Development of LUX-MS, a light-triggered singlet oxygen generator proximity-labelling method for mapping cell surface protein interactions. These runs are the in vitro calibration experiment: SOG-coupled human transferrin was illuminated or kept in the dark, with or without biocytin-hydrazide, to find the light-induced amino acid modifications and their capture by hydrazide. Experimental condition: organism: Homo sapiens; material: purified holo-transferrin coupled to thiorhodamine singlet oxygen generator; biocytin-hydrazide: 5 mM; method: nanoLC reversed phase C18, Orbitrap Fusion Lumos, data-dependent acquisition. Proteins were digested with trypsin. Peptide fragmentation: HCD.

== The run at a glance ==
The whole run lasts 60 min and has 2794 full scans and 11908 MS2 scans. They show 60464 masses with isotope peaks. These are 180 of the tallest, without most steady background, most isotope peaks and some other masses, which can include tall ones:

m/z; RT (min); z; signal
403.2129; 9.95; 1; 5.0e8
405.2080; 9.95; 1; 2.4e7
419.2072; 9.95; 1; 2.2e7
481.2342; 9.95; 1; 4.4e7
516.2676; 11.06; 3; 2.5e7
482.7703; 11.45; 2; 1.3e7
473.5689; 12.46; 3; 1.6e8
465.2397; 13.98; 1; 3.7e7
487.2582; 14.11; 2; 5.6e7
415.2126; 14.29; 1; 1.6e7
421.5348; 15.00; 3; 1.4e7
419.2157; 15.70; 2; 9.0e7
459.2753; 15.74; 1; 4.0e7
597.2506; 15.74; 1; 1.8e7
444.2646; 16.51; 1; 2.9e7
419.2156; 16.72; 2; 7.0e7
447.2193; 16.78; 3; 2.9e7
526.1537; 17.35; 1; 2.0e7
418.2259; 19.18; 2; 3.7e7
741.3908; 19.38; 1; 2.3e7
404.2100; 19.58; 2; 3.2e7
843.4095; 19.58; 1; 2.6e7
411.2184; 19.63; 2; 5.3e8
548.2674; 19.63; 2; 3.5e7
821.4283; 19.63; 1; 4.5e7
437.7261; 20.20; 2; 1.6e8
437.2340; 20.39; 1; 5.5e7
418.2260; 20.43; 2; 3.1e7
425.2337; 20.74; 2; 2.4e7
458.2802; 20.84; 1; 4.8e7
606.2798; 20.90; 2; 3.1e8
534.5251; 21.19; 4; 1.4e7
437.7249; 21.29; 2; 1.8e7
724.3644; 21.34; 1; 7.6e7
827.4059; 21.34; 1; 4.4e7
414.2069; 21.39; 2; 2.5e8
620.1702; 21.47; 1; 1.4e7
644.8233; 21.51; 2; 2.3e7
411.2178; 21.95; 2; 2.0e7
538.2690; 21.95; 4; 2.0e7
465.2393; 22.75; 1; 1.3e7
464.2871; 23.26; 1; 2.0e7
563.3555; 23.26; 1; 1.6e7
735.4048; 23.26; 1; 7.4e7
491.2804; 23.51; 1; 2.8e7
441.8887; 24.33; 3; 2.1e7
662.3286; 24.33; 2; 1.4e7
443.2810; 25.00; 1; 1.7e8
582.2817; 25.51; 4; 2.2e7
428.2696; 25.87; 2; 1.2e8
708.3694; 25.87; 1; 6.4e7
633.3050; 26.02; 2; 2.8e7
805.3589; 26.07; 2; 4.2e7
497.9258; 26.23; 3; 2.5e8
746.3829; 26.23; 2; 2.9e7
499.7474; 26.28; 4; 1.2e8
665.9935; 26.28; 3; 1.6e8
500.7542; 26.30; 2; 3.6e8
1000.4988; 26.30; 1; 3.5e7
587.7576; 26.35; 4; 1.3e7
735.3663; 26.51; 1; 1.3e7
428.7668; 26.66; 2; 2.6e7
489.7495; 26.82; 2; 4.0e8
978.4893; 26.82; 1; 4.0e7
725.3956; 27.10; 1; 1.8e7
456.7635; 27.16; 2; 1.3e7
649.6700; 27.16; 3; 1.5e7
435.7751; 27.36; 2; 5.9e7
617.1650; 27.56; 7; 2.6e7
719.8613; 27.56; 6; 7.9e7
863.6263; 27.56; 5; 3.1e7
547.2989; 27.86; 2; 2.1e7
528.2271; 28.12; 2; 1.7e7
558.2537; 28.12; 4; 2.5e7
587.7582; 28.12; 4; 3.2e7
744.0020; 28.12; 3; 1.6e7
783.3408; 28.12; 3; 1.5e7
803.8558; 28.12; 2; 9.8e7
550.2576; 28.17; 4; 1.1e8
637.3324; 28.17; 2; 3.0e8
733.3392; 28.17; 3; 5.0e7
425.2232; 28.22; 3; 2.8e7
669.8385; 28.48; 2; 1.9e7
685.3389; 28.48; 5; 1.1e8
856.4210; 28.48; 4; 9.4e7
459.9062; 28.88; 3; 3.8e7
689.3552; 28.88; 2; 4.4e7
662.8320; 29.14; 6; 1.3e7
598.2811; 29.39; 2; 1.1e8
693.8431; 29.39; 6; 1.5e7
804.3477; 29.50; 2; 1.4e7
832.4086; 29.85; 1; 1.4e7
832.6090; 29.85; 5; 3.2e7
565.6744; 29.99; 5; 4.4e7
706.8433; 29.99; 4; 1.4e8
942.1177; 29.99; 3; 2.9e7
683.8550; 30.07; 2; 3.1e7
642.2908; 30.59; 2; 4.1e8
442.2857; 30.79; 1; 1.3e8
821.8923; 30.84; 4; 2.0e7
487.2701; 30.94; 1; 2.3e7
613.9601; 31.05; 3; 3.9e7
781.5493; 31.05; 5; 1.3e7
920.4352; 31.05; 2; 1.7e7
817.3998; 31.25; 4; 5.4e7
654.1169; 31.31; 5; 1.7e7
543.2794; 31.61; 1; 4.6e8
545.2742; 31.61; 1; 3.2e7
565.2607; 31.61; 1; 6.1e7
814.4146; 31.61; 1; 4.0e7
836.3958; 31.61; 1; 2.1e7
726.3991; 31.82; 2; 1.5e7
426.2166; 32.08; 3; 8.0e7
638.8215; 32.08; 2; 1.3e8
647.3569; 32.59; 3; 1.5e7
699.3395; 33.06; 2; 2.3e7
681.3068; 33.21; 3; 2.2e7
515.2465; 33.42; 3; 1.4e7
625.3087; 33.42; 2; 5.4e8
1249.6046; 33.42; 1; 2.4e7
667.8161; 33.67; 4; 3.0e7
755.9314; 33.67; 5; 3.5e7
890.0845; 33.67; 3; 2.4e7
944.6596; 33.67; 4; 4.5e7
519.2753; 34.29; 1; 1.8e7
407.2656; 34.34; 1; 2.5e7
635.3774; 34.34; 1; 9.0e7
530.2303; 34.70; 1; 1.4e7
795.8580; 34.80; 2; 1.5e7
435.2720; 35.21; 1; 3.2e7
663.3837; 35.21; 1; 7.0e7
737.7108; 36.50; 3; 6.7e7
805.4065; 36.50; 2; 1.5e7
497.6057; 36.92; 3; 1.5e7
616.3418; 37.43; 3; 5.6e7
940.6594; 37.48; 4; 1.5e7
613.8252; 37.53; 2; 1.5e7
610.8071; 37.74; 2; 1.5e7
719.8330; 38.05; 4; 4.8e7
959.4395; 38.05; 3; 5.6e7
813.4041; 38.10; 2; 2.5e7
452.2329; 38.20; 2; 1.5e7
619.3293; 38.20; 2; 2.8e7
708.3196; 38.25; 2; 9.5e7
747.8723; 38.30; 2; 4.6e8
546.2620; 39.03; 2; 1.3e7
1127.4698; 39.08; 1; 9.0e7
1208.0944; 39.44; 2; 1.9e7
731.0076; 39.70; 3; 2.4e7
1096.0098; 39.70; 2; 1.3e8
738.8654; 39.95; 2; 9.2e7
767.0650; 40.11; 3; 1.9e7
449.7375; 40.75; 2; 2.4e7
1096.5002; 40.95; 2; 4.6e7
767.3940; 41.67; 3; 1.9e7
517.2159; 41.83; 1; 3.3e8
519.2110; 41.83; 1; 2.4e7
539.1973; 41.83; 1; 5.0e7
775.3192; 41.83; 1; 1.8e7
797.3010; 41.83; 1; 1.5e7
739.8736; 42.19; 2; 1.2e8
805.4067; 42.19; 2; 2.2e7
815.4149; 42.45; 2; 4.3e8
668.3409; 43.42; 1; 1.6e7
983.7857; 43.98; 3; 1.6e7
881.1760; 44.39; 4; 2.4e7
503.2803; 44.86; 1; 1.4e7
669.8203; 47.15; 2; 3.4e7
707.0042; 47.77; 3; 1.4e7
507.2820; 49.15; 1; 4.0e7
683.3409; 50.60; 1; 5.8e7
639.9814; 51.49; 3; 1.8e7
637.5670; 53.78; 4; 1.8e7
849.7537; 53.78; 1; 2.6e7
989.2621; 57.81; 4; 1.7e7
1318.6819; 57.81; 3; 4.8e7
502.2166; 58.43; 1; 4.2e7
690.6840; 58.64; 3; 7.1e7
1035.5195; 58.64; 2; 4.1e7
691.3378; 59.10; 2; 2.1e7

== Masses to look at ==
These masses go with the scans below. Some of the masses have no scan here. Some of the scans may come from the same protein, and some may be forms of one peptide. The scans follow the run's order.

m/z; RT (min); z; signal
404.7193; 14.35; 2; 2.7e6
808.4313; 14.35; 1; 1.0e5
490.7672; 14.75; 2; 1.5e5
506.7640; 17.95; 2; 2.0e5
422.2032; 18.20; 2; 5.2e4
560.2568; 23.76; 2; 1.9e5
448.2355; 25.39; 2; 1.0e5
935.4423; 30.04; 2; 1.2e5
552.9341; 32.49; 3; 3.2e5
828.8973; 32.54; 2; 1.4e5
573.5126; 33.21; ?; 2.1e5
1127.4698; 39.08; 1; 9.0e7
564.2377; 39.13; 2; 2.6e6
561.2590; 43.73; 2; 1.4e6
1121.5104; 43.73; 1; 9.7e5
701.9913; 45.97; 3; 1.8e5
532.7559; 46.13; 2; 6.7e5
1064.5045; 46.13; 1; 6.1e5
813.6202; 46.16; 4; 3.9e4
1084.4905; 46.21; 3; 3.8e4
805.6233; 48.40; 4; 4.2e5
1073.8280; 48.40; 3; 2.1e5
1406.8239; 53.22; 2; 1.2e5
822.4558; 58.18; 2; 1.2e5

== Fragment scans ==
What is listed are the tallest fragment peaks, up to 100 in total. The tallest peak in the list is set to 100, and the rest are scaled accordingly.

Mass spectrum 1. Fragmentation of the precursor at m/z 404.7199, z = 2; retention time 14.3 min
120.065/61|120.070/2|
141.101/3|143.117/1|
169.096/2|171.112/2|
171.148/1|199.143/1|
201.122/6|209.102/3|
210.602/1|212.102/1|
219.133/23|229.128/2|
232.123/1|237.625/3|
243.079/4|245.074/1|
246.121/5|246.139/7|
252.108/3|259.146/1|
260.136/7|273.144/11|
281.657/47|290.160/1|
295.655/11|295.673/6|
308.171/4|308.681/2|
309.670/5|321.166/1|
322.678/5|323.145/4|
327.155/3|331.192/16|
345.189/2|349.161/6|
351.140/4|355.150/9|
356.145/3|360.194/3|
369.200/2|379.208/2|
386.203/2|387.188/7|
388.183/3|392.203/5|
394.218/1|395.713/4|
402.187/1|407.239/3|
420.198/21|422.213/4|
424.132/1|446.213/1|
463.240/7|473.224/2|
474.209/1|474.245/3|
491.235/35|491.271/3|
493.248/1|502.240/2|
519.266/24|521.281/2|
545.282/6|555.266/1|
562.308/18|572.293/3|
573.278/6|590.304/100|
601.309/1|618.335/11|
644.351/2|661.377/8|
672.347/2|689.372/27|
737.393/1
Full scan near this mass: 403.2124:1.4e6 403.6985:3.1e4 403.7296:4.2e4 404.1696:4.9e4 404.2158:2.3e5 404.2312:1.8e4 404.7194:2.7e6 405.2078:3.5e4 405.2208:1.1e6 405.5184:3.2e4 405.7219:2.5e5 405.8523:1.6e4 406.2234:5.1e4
Best candidate: APNHAVVT (prob. 0.98)
From: Serotransferrin (TF, P02787)
Annotation:
ion	m/z
y1	120.065
a2	141.101
int AV-CO	143.117
b2	169.096
int AV	171.112
int VV-CO	171.148
int VV	199.143
y2-H2O	201.122
int HA	209.102
b4²⁺	210.602
int PN	212.102
y2	219.133
b5²⁺	246.121
int NH	252.108
b6²⁺	295.655
int HAV	308.171
int NHA	323.145
b7²⁺	345.189
int PNH	349.161
y7-H2O²⁺	360.194
y7²⁺	369.200
a4	392.203
precursor-H2O²⁺	395.713
b4-H2O	402.187
int HAVV	407.239
b4	420.198
int NHAV	422.213
a5	463.240
b5-H2O	473.224
b5-NH3	474.209
b5	491.235
int PNHAV	519.266
a6	562.308
b6-H2O	572.293
b6-NH3	573.278
b6	590.304
int PNHAVV	618.335
a7	661.377
b7-NH3	672.347
b7	689.372
y7	737.393

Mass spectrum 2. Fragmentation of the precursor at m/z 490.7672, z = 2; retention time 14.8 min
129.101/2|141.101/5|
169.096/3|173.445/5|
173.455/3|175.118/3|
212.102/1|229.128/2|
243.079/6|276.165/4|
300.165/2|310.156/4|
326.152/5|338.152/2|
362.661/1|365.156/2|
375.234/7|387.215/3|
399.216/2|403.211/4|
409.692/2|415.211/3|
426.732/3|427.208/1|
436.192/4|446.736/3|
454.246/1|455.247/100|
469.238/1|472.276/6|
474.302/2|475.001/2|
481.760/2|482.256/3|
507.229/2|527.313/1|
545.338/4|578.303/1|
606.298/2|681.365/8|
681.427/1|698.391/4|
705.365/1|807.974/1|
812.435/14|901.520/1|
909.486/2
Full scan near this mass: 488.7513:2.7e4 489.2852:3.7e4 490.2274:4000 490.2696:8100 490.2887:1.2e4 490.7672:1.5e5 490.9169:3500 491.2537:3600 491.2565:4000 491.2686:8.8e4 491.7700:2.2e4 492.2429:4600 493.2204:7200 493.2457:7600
Compared with scan 1, the neutral mass is about 172.09 Da heavier. The peaks in common include that scan's b2. Moved by the same mass, divided by the ion's charge: scan 1's y7 to 909.486 (y8 here), y7²⁺ to 455.247 (y8²⁺ here).
Best candidate: APNH(ox)AVVTR (prob. 0.90)
From: Serotransferrin (TF, P02787)
Annotation:
ion	m/z
a2	141.101
b2	169.096
y1	175.118
int PN	212.102
y2	276.165
int PNH(ox)	365.156
y3	375.234
b4	436.192
y8-NH3²⁺	446.736
y8²⁺	455.247
y4	474.302
precursor-H2O²⁺	481.760
precursor-NH3²⁺	482.256
b5	507.229
y5	545.338
a6	578.303
b6	606.298
y6-NH3	681.365
y6	698.391
b7	705.365
y7	812.435
y8	909.486

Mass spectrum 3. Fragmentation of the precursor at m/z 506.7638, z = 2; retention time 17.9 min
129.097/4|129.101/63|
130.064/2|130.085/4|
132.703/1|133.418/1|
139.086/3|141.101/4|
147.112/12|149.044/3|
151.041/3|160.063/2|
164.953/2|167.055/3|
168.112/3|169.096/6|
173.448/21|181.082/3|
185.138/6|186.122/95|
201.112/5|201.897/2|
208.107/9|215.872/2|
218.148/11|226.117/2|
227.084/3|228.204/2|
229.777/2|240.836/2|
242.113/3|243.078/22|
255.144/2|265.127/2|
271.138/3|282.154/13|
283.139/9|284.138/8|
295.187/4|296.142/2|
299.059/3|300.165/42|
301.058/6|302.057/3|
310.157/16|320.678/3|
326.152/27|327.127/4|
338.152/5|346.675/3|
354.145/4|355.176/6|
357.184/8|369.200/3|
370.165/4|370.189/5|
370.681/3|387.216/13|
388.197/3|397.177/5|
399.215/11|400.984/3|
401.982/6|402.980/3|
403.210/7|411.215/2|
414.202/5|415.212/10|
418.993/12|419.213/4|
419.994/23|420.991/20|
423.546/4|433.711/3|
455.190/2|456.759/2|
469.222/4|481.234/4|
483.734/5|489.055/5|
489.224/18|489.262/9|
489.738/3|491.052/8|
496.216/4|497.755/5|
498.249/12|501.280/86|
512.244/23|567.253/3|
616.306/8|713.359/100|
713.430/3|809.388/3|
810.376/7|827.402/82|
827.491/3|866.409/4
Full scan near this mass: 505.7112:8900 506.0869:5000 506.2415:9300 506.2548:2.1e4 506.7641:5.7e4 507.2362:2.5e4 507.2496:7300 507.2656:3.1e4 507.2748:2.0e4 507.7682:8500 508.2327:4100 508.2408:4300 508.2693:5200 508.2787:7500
Best candidate: GKNPDPWAK (prob. 0.99)
From: Serotransferrin (TF, P02787)
Annotation:
ion	m/z
y1-H2O	129.101
y1-NH3	130.085
y1	147.112
b2-H2O	168.112
b2-NH3	169.096
b2	186.122
y2	218.148
b3-H2O	282.154
b3-NH3	283.139
int PW	284.138
b6-H2O²⁺	296.142
b3	300.165
int NPD	327.127
int PWA	355.176
y6²⁺	357.184
y7²⁺	414.202
b8²⁺	433.711
int PDPW	496.216
precursor-H2O²⁺	497.755
precursor-NH3²⁺	498.249
y4	501.280
b5	512.244
int PDPWA	567.253
y5	616.306
y6	713.359
y7-H2O	809.388
y7-NH3	810.376
y7	827.402
b8	866.409

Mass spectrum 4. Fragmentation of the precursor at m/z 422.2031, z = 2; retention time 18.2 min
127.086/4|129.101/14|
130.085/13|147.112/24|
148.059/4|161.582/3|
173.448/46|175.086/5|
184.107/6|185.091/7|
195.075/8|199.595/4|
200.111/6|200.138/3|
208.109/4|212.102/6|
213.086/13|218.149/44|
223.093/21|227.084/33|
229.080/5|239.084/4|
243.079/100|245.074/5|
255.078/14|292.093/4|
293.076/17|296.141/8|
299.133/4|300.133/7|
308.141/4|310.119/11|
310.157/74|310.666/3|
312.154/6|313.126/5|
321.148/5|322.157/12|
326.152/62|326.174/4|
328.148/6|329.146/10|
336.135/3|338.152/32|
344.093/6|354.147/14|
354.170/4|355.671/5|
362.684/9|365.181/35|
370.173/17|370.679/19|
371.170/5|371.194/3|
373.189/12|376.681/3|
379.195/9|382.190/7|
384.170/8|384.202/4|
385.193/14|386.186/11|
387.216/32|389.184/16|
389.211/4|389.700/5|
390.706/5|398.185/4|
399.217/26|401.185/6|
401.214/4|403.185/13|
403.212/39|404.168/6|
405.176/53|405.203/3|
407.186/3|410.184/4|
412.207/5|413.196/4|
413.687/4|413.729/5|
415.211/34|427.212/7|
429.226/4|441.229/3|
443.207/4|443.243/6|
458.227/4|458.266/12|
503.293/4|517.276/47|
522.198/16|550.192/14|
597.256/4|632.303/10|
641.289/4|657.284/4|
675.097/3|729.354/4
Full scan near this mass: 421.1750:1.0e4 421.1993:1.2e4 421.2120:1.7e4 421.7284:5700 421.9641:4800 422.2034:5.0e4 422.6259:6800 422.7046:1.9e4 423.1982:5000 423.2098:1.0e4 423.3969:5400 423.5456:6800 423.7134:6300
Best candidate: NPDPW(ox)AK (prob. 0.50) or NPDP(ox)WAK (prob. 0.25) or something unlisted (prob. 0.25)
From: Serotransferrin (TF, P02787), if the peptide is right
Annotation, assuming the first:
ion	m/z
y1-H2O	129.101
y1-NH3	130.085
y1	147.112
a2	184.107
b2-NH3	195.075
y2-H2O	200.138
b2	212.102
y2	218.149
a3	299.133
y5-NH3²⁺	308.141
y6²⁺	365.181
precursor-H2O²⁺	413.196
precursor-NH3²⁺	413.687
y4	517.276
y5	632.303
y6	729.354

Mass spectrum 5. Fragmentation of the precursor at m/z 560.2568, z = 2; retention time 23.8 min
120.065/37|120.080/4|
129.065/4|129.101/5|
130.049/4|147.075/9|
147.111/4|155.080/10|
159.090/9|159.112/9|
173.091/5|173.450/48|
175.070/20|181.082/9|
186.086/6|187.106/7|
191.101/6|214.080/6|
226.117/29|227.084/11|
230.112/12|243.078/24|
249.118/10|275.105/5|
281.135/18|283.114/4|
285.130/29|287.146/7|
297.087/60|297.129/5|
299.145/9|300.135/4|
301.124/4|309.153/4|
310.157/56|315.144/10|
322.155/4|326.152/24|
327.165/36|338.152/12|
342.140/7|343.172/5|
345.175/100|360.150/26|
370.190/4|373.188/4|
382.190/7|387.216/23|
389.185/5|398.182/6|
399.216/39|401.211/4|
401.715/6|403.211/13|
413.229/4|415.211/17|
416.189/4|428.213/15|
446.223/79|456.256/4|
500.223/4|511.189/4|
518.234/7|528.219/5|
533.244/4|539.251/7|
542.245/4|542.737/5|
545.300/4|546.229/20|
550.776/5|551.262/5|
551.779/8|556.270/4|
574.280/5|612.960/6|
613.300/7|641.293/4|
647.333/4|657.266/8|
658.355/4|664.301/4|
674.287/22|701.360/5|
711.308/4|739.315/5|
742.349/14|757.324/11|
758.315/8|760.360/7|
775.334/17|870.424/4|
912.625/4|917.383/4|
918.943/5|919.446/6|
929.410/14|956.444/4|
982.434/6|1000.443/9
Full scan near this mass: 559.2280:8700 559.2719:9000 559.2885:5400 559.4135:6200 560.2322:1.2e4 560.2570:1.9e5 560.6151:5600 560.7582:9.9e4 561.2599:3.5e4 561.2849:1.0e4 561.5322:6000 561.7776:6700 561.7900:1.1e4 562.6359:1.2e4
Best candidate: SSGQWQTPGAT (prob. 0.99)
From: Complement C2 (C2, P06681)
Annotation:
ion	m/z
y1	120.065
int GA	129.065
a2	147.075
int PG	155.080
W immonium	159.090
y2-H2O	173.091
b2	175.070
int GQ	186.086
y2	191.101
b3-H2O	214.080
int PGA	226.117
y3-H2O	230.112
int QW	315.144
y4-H2O	327.165
b4-H2O	342.140
y4	345.175
b4	360.150
int WQT-H2O	398.182
int WQT	416.189
y5-H2O	428.213
y5	446.223
int GQWQ	500.223
a5	518.234
b5-H2O	528.219
b5	546.229
y6-H2O	556.270
y6	574.280
b6-NH3	657.266
b6	674.287
y7-H2O	742.349
b7-H2O	757.324
y7	760.360
b7	775.334
b9	929.410
b10-H2O	982.434
b10	1000.443

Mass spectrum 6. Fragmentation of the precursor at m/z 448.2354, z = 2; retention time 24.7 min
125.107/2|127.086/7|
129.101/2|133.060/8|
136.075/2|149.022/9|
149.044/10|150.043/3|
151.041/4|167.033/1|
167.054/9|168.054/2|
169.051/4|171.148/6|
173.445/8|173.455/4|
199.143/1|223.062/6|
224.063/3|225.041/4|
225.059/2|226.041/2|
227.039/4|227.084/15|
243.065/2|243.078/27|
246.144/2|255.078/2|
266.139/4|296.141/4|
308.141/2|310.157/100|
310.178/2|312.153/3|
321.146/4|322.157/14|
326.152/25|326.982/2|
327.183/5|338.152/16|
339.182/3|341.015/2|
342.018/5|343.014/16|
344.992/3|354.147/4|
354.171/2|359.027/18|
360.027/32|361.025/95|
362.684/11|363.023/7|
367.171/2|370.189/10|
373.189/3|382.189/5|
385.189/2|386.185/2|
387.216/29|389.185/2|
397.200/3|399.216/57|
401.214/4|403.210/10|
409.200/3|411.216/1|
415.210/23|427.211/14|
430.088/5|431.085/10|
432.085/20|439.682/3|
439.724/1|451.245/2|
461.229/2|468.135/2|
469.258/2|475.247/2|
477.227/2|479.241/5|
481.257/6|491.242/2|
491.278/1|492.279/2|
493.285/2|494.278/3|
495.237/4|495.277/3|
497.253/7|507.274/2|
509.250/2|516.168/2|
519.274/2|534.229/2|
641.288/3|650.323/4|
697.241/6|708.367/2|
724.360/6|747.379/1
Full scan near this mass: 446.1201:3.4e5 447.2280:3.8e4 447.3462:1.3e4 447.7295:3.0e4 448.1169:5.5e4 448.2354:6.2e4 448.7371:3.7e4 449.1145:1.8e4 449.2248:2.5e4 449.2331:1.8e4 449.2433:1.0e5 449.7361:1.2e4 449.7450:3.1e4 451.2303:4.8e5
Best candidate: unidentified

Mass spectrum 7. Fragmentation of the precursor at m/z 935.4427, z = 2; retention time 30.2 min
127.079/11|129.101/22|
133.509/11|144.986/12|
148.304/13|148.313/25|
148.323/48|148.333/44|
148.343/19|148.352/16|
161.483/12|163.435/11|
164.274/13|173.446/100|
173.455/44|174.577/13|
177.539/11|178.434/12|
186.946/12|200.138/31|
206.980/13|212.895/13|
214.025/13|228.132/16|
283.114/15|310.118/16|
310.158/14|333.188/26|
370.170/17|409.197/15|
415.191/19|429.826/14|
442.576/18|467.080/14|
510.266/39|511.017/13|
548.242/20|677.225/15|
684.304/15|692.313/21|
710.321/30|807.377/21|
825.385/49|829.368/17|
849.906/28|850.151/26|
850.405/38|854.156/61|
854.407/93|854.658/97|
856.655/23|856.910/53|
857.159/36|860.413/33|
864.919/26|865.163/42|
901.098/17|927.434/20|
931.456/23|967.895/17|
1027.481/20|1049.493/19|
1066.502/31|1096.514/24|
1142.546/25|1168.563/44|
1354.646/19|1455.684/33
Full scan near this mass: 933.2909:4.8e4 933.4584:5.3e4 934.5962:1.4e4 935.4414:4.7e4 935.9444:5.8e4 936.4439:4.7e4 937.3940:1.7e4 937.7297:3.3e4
Best candidate: SGAQATWTELPW(diox)PHEK (prob. 0.40) or something unlisted (prob. 0.60)
From: Hemopexin (HPX, P02790), if the peptide is right
Annotation:
ion	m/z
y1-H2O	129.101
b5	415.191
y4	510.266
b7-H2O	684.304
y5-H2O	710.321
y6-H2O	807.377
y6	825.385
y14-H2O²⁺	854.407
b10-H2O	1027.481
y8-H2O	1049.493
b11	1142.546
y9	1168.563
y10	1354.646
y11	1455.684

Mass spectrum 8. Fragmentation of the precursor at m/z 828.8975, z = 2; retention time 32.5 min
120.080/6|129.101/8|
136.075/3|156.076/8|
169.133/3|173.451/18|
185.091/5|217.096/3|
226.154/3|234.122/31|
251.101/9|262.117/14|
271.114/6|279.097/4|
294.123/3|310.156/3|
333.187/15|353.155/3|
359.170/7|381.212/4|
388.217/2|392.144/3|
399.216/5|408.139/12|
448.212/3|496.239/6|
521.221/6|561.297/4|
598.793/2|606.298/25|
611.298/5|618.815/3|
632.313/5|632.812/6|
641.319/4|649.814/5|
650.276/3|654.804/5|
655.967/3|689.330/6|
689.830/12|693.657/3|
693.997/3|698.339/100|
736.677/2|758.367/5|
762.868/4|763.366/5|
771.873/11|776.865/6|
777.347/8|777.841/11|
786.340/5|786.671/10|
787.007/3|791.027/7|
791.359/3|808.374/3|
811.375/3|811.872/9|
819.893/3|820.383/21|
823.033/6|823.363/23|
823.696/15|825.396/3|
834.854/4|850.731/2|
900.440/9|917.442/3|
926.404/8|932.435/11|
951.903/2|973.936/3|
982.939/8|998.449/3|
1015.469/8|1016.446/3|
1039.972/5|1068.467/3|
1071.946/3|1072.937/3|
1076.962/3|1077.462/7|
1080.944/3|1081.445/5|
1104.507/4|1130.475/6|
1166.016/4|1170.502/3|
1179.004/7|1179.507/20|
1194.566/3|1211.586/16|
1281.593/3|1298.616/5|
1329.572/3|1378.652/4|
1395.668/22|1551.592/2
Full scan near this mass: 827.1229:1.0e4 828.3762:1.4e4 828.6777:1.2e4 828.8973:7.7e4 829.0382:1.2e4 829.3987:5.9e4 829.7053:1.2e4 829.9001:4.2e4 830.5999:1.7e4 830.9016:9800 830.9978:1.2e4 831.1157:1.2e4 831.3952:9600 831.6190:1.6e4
Best candidate: NFPSPVDAAFRQGHN (prob. 0.99)
From: Hemopexin (HPX, P02790)
Annotation:
ion	m/z
F immonium	120.080
int PS	185.091
a2	234.122
b2	262.117
b3	359.170
int PSPV	381.212
int PSPVD	496.239
y11²⁺	606.298
y5	611.298
y12²⁺	649.814
y13-H2O²⁺	689.330
y13-NH3²⁺	689.830
y13²⁺	698.339
y6	758.367
b14²⁺	762.868
y14-NH3²⁺	763.366
y14²⁺	771.873
precursor-H2O²⁺	819.893
precursor-NH3²⁺	820.383
y8	900.440
y9-NH3	998.449
y9	1015.469
y11-NH3	1194.566
y11	1211.586
y12-NH3	1281.593
y12	1298.616
y13-NH3	1378.652
y13	1395.668

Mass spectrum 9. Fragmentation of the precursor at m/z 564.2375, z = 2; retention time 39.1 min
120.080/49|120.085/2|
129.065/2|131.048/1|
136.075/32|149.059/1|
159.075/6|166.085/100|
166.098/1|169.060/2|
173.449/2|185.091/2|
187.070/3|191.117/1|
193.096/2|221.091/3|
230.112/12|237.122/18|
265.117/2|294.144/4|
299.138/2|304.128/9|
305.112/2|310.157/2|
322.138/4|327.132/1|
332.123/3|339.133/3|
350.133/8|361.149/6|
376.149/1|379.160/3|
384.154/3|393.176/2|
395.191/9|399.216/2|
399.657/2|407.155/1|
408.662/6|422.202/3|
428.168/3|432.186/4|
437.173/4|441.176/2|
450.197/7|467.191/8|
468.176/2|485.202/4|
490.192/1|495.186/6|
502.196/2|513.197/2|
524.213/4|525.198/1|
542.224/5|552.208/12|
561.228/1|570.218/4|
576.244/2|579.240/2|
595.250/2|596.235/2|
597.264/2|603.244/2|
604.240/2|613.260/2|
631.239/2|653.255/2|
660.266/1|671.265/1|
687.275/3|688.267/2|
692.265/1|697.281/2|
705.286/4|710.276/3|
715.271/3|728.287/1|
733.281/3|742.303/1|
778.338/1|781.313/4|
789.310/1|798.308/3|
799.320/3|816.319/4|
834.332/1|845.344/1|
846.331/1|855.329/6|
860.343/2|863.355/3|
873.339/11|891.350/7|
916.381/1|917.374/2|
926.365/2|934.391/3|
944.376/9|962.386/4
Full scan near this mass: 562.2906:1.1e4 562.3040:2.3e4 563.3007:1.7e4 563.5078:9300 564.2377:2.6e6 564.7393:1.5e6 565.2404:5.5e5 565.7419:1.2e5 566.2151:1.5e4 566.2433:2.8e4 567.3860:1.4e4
Best candidate: EGYYGYTGAF (prob. 0.99)
From: Serotransferrin (TF, P02787)
Annotation:
ion	m/z
F immonium	120.080
int GA	129.065
Y immonium	136.075
a2	159.075
y1	166.085
b2-H2O	169.060
b2	187.070
int GY-CO	193.096
int GY	221.091
int TGA	230.112
y2	237.122
int YT	265.117
y3	294.144
int YY-CO	299.138
a3	322.138
int YY	327.132
b3-H2O	332.123
b3	350.133
int GYTG	379.160
int GYY	384.154
int YTGA	393.176
y4	395.191
int GYYG	441.176
a4	485.202
b4-H2O	495.186
b4	513.197
a5	542.224
b5-H2O	552.208
b5	570.218
y6-H2O	597.264
a6	705.286
b6-H2O	715.271
b6	733.281
y7	778.338
b7-H2O	816.319
b7	834.332
a8	863.355
b8-H2O	873.339
b8	891.350
a9	934.391
b9-H2O	944.376
b9	962.386

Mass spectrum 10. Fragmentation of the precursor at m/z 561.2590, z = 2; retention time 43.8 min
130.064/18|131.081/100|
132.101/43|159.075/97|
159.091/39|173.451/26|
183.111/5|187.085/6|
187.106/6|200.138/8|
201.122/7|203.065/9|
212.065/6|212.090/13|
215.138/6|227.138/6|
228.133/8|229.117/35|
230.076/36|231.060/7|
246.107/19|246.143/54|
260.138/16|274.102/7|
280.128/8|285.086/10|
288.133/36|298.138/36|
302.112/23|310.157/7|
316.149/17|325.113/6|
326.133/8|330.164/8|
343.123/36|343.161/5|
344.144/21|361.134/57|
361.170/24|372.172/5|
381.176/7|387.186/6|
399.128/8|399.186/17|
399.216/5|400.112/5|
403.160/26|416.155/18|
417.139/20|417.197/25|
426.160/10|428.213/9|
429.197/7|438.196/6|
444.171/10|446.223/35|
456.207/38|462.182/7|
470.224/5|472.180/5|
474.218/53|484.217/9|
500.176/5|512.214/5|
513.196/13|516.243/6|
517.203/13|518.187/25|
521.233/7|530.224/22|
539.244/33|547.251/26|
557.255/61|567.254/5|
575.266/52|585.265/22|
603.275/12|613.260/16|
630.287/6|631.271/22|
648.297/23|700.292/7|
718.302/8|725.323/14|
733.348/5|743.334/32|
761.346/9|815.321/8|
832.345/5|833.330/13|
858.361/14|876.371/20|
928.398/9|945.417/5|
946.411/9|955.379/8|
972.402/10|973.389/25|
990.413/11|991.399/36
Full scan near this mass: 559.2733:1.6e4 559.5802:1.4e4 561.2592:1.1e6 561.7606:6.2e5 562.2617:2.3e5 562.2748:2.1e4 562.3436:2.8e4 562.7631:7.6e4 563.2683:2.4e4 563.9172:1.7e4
Best candidate: SASDLTWDNL (prob. 0.99)
From: Serotransferrin (TF, P02787)
Annotation:
ion	m/z
a2	131.081
y1	132.101
b2	159.075
W immonium	159.091
int SD	203.065
int LT	215.138
y2-H2O	228.133
y2-NH3	229.117
int DN	230.076
b3	246.107
y2	246.143
int TW-CO	260.138
int ASD	274.102
int TW	288.133
int SDL-H2O	298.138
int WD	302.112
int SDL	316.149
int DLT	330.164
b4-H2O	343.123
y3-H2O	343.161
y3-NH3	344.144
b4	361.134
y3	361.170
int ASDL	387.186
int TWD	403.160
int WDN	416.155
int SDLT	417.197
a5	446.223
b5-H2O	456.207
b5	474.218
int DLTW	516.243
int TWDN	517.203
y4-NH3	530.224
y4	547.251
b6-H2O	557.255
b6	575.266
y5-H2O	630.287
y5-NH3	631.271
y5	648.297
a7	733.348
b7-H2O	743.334
b7	761.346
b8-H2O	858.361
b8	876.371
y8-NH3	946.411
b9-H2O	972.402
b9-NH3	973.389
b9	990.413

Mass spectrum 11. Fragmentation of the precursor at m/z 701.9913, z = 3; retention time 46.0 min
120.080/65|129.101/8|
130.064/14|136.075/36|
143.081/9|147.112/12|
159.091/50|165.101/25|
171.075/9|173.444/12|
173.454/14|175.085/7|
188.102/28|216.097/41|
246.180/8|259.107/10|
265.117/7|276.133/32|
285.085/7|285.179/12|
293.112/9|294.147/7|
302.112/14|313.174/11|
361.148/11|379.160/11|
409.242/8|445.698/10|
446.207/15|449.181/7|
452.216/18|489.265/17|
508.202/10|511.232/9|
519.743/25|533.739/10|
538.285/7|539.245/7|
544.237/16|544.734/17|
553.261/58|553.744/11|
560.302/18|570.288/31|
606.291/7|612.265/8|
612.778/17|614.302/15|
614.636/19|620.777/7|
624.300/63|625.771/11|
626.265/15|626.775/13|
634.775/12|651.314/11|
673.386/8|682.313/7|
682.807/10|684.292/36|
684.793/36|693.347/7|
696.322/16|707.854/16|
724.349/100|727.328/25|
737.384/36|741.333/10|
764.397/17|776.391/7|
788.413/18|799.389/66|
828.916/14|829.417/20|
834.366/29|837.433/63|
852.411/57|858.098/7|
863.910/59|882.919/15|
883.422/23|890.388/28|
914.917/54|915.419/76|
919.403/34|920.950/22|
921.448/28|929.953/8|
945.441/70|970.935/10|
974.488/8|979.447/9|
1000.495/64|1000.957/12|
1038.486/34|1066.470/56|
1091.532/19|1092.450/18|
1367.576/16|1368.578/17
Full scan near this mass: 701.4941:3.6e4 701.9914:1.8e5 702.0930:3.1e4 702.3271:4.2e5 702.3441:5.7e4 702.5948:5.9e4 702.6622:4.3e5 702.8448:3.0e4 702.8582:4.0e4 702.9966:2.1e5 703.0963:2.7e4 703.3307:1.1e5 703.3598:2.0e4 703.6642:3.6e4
Best candidate: FQGDREWFWDLATGTM(ox)K (prob. 0.99)
From: Hemopexin (HPX, P02790)
Annotation:
ion	m/z
F immonium	120.080
y1-H2O	129.101
y1	147.112
W immonium	159.091
b2-NH3	259.107
b2	276.133
y2	294.147
int FWD	449.181
y4	452.216
y5-CH4SO	489.265
y9-NH3²⁺	511.232
y9²⁺	519.743
b8²⁺	533.739
y5	553.261
y6-CH4SO	560.302
y6-H2O	606.291
y6	624.300
b9²⁺	626.775
y7-CH4SO	673.386
b10²⁺	684.292
b10²⁺+i	684.793
y7	737.384
y8-CH4SO	788.413
y8	852.411
y15-CH4SO²⁺	882.919
y15-CH4SO²⁺+i	883.422
y15²⁺	914.917
y15²⁺+i	915.419
b7	919.403
y9-CH4SO	974.488
y9	1038.486
b8	1066.470
b10	1367.576
b10+i	1368.578

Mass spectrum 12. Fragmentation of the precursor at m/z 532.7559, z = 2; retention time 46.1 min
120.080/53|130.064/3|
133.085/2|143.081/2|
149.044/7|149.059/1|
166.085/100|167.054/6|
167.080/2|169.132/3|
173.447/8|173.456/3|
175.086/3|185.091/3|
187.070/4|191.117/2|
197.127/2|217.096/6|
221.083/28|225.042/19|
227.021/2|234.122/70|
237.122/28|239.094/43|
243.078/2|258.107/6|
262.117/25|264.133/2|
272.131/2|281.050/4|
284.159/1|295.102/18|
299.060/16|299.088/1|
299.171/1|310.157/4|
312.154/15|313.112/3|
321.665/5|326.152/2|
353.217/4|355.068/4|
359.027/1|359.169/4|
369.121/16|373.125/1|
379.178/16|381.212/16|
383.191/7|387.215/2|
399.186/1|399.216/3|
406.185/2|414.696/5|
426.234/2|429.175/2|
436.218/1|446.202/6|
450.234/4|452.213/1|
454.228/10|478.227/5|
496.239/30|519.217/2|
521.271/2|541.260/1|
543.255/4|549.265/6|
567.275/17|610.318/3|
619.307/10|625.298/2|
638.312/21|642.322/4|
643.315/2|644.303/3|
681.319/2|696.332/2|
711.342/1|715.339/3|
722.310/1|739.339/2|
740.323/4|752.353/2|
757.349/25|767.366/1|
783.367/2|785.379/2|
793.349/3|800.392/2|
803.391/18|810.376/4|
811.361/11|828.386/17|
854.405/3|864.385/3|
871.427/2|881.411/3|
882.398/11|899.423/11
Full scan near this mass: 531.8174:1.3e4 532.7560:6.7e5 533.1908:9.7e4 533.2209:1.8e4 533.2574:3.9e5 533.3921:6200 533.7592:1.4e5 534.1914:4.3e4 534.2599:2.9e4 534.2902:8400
Relative to scan 8, the neutral mass is about 592.28 Da lighter. Shared peaks include that scan's b2 and b3. Shifted by that mass: that scan's y6 to 166.085 (y1 here), y11 to 619.307 (y6 here), y13 to 803.391 (y8 here).
Best candidate: NFPSPVDAAF (prob. 0.99)
From: Hemopexin (HPX, P02790)
Annotation:
ion	m/z
F immonium	120.080
int AA	143.081
y1	166.085
int PS-H2O	167.080
int PV-CO	169.132
int PS	185.091
int DA	187.070
int PV	197.127
a2	234.122
y2	237.122
int DAA	258.107
b2	262.117
int SPV	284.159
int PVD	312.154
b3	359.169
int PSPV	381.212
int PVDA	383.191
int SPVD	399.186
b4-NH3	429.175
b4	446.202
int PVDAA	454.228
int PSPVD	496.239
b5	543.255
int PSPVDA	567.275
y6	619.307
b6-NH3	625.298
b6	642.322
b7-H2O	739.339
b7-NH3	740.323
b7	757.349
y8-H2O	785.379
a8	800.392
y8	803.391
b8-H2O	810.376
b8-NH3	811.361
b8	828.386
a9	871.427
b9-H2O	881.411
b9-NH3	882.398
b9	899.423

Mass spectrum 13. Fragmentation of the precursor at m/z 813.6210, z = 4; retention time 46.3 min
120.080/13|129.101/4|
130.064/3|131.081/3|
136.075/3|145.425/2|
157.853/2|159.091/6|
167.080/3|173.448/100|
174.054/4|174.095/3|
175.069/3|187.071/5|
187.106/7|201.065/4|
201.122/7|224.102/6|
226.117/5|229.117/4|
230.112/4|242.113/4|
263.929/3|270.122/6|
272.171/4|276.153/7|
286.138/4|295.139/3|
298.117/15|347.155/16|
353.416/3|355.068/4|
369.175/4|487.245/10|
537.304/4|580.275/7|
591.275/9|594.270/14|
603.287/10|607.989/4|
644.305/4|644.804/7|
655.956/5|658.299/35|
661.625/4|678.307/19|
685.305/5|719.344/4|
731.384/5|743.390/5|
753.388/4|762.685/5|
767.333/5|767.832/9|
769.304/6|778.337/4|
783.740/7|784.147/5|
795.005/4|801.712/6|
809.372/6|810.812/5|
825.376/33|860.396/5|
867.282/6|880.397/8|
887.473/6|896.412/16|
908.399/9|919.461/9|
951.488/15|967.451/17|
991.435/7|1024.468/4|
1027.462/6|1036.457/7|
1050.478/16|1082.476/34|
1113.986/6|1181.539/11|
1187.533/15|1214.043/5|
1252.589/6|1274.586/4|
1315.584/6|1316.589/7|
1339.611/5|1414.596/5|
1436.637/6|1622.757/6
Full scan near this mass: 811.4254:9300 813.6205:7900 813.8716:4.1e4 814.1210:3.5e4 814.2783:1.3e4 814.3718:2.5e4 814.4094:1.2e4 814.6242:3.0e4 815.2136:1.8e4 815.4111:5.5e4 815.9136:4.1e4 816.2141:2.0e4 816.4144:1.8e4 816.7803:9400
Best candidate: DGWHSWPIAHQW(diox)PQGPSAVDAAFSWEEK (prob. 0.90)
From: Hemopexin (HPX, P02790)
Annotation:
ion	m/z
F immonium	120.080
y1-H2O	129.101
W immonium	159.091
int DA	187.071
int GPS-H2O	224.102
int PQ	226.117
int GPS	242.113
y2	276.153
int AVD	286.138
y4	591.275
b10²⁺	594.270
b11²⁺	658.299
y5	678.307
b12²⁺	767.333
b12²⁺+i	767.832
b6	769.304
y6	825.376
y7	896.412
b15²⁺	908.399
y8	967.451
b17-H2O²⁺	991.435
b9	1050.478
y9	1082.476
y10	1181.539
b10	1187.533
b22²⁺	1214.043
y11	1252.589
b11	1315.584
b11+i	1316.589
y12	1339.611

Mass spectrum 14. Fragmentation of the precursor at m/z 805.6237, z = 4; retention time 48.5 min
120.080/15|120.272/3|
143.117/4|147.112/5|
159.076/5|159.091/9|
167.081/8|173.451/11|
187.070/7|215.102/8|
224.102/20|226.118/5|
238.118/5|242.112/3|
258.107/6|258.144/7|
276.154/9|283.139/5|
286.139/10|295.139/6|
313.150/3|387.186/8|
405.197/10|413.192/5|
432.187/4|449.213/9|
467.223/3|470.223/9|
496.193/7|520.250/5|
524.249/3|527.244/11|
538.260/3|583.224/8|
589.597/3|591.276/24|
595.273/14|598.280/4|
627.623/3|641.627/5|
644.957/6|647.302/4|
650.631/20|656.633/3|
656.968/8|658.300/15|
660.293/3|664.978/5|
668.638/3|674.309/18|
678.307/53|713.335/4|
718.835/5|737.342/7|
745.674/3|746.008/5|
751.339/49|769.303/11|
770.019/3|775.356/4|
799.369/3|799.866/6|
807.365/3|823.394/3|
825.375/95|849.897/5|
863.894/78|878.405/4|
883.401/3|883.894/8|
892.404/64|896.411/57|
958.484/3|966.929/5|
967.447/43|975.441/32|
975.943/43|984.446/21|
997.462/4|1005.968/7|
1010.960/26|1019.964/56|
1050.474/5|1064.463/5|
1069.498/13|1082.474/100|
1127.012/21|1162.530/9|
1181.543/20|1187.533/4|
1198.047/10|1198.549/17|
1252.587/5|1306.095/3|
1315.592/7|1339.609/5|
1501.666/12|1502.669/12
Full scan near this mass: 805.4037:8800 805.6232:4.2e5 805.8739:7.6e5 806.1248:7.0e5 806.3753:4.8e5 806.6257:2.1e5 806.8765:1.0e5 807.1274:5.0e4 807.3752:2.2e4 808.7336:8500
Relative to scan 13, this peptide measures about 31.99 Da lighter. Shared peaks include that scan's y5, y6, y7, y8, y9, y10, y11 and y12. Shifted by that mass, divided by the ion's charge: scan 13's b12²⁺ to 751.339, b15²⁺ to 892.404, b22²⁺ to 1198.047.
Best candidate: DGWHSWPIAHQWPQGPSAVDAAFSWEEK (prob. 0.99)
From: Hemopexin (HPX, P02790)
Annotation:
ion	m/z
F immonium	120.080
y1	147.112
int SA	159.076
W immonium	159.091
int DA	187.070
int VD	215.102
int GPS-H2O	224.102
int PQ	226.118
int GPS	242.112
int DAA	258.107
y2-H2O	258.144
y2	276.154
int PQG	283.139
int AVD	286.139
int GPSA	313.150
y3-H2O	387.186
y3	405.197
y6²⁺	413.192
int PQGPS	467.223
int PSAVD	470.223
b4	496.193
int PQGPSA	538.260
b5	583.224
y4	591.276
b15³⁺	595.273
b16³⁺	627.623
b17³⁺	656.633
b11²⁺	658.300
y5-H2O	660.293
y5	678.307
b19³⁺	713.335
y13²⁺	718.835
b12²⁺	751.339
b6	769.303
b21³⁺	775.356
b13²⁺	799.866
y6-H2O	807.365
y6	825.375
b14²⁺	863.894
y7-H2O	878.405
b15-H2O²⁺	883.401
b15-NH3²⁺	883.894
b15²⁺	892.404
y7	896.411
y8	967.447
b17-H2O²⁺	975.441
b17-H2O²⁺+i	975.943
b17²⁺	984.446
b18-H2O²⁺	1010.960
b18²⁺	1019.964
b9	1050.474
y9-H2O	1064.463
b19²⁺	1069.498
y9	1082.474
b20²⁺	1127.012
b21²⁺	1162.530
y10	1181.543
b10	1187.533
b22²⁺	1198.047
b22²⁺+i	1198.549
y11	1252.587
b24-H2O²⁺	1306.095
b11	1315.592
y12	1339.609
b12	1501.666
b12+i	1502.669

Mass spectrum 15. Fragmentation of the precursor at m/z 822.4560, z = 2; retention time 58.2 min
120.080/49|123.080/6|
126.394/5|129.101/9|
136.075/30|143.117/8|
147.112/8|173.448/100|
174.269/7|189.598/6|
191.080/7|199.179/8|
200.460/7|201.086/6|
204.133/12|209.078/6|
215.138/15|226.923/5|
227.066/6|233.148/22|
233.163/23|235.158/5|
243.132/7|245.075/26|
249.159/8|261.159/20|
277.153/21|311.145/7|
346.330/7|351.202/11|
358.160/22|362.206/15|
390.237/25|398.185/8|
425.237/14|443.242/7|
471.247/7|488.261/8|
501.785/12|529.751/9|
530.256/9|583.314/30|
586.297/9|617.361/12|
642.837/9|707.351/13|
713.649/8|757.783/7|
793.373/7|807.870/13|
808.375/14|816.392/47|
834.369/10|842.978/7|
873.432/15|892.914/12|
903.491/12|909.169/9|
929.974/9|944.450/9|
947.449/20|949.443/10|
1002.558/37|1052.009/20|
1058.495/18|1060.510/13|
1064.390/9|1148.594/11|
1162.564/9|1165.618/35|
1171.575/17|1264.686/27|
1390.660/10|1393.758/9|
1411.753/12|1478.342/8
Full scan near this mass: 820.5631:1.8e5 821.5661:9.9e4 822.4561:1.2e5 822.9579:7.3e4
Best candidate: LYLVQGTQVYVFLT (prob. 0.99)
From: Hemopexin (HPX, P02790)
Annotation:
ion	m/z
F immonium	120.080
Y immonium	136.075
y2-H2O	215.138
y2	233.148
a2	249.159
b2	277.153
y3-H2O	362.206
b3	390.237
b5	617.361
b8	903.491
b9	1002.558
b10-NH3	1148.594
b10	1165.618
b11	1264.686
b12	1411.753

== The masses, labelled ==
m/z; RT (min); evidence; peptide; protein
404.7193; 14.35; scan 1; APNHAVVT; TF
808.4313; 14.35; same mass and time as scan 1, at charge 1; APNHAVVT; TF
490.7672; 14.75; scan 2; APNH(ox)AVVTR; TF
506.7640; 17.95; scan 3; GKNPDPWAK; TF
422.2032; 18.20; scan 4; NPDPW(ox)AK (uncertain); TF, if the peptide is right
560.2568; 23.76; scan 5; SSGQWQTPGAT; C2
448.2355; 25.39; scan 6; unknown; -
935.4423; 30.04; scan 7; SGAQATWTELPW(diox)PHEK (only a guess); HPX, if the peptide is right
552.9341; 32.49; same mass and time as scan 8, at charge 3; NFPSPVDAAFRQGHN; HPX
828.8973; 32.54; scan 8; NFPSPVDAAFRQGHN; HPX
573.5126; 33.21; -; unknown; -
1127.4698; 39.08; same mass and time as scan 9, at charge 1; EGYYGYTGAF; TF
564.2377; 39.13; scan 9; EGYYGYTGAF; TF
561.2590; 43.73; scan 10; SASDLTWDNL; TF
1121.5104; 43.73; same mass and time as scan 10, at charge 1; SASDLTWDNL; TF
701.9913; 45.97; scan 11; FQGDREWFWDLATGTM(ox)K; HPX
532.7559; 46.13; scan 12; NFPSPVDAAF; HPX
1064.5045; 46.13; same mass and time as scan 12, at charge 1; NFPSPVDAAF; HPX
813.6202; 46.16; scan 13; DGWHSWPIAHQW(diox)PQGPSAVDAAFSWEEK; HPX
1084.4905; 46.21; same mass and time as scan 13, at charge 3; DGWHSWPIAHQW(diox)PQGPSAVDAAFSWEEK; HPX
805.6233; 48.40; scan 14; DGWHSWPIAHQWPQGPSAVDAAFSWEEK; HPX
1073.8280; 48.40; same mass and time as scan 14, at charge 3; DGWHSWPIAHQWPQGPSAVDAAFSWEEK; HPX
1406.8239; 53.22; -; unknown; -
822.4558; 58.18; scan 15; LYLVQGTQVYVFLT; HPX

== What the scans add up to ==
- Scans 1, 2, 3, 9 and 10: 5 peptides of Serotransferrin (TF, P02787). These scans cover residues 454-463, 531-540, 563-571 and 601-609 of its 698 residues. Scan 4 may belong here too.
- Scans 8, 11, 12, 13, 14 and 15: 5 peptides of Hemopexin (HPX, P02790). These scans cover residues 92-106, 162-178 and 290-331 of its 462 residues. Scan 7 may belong here too.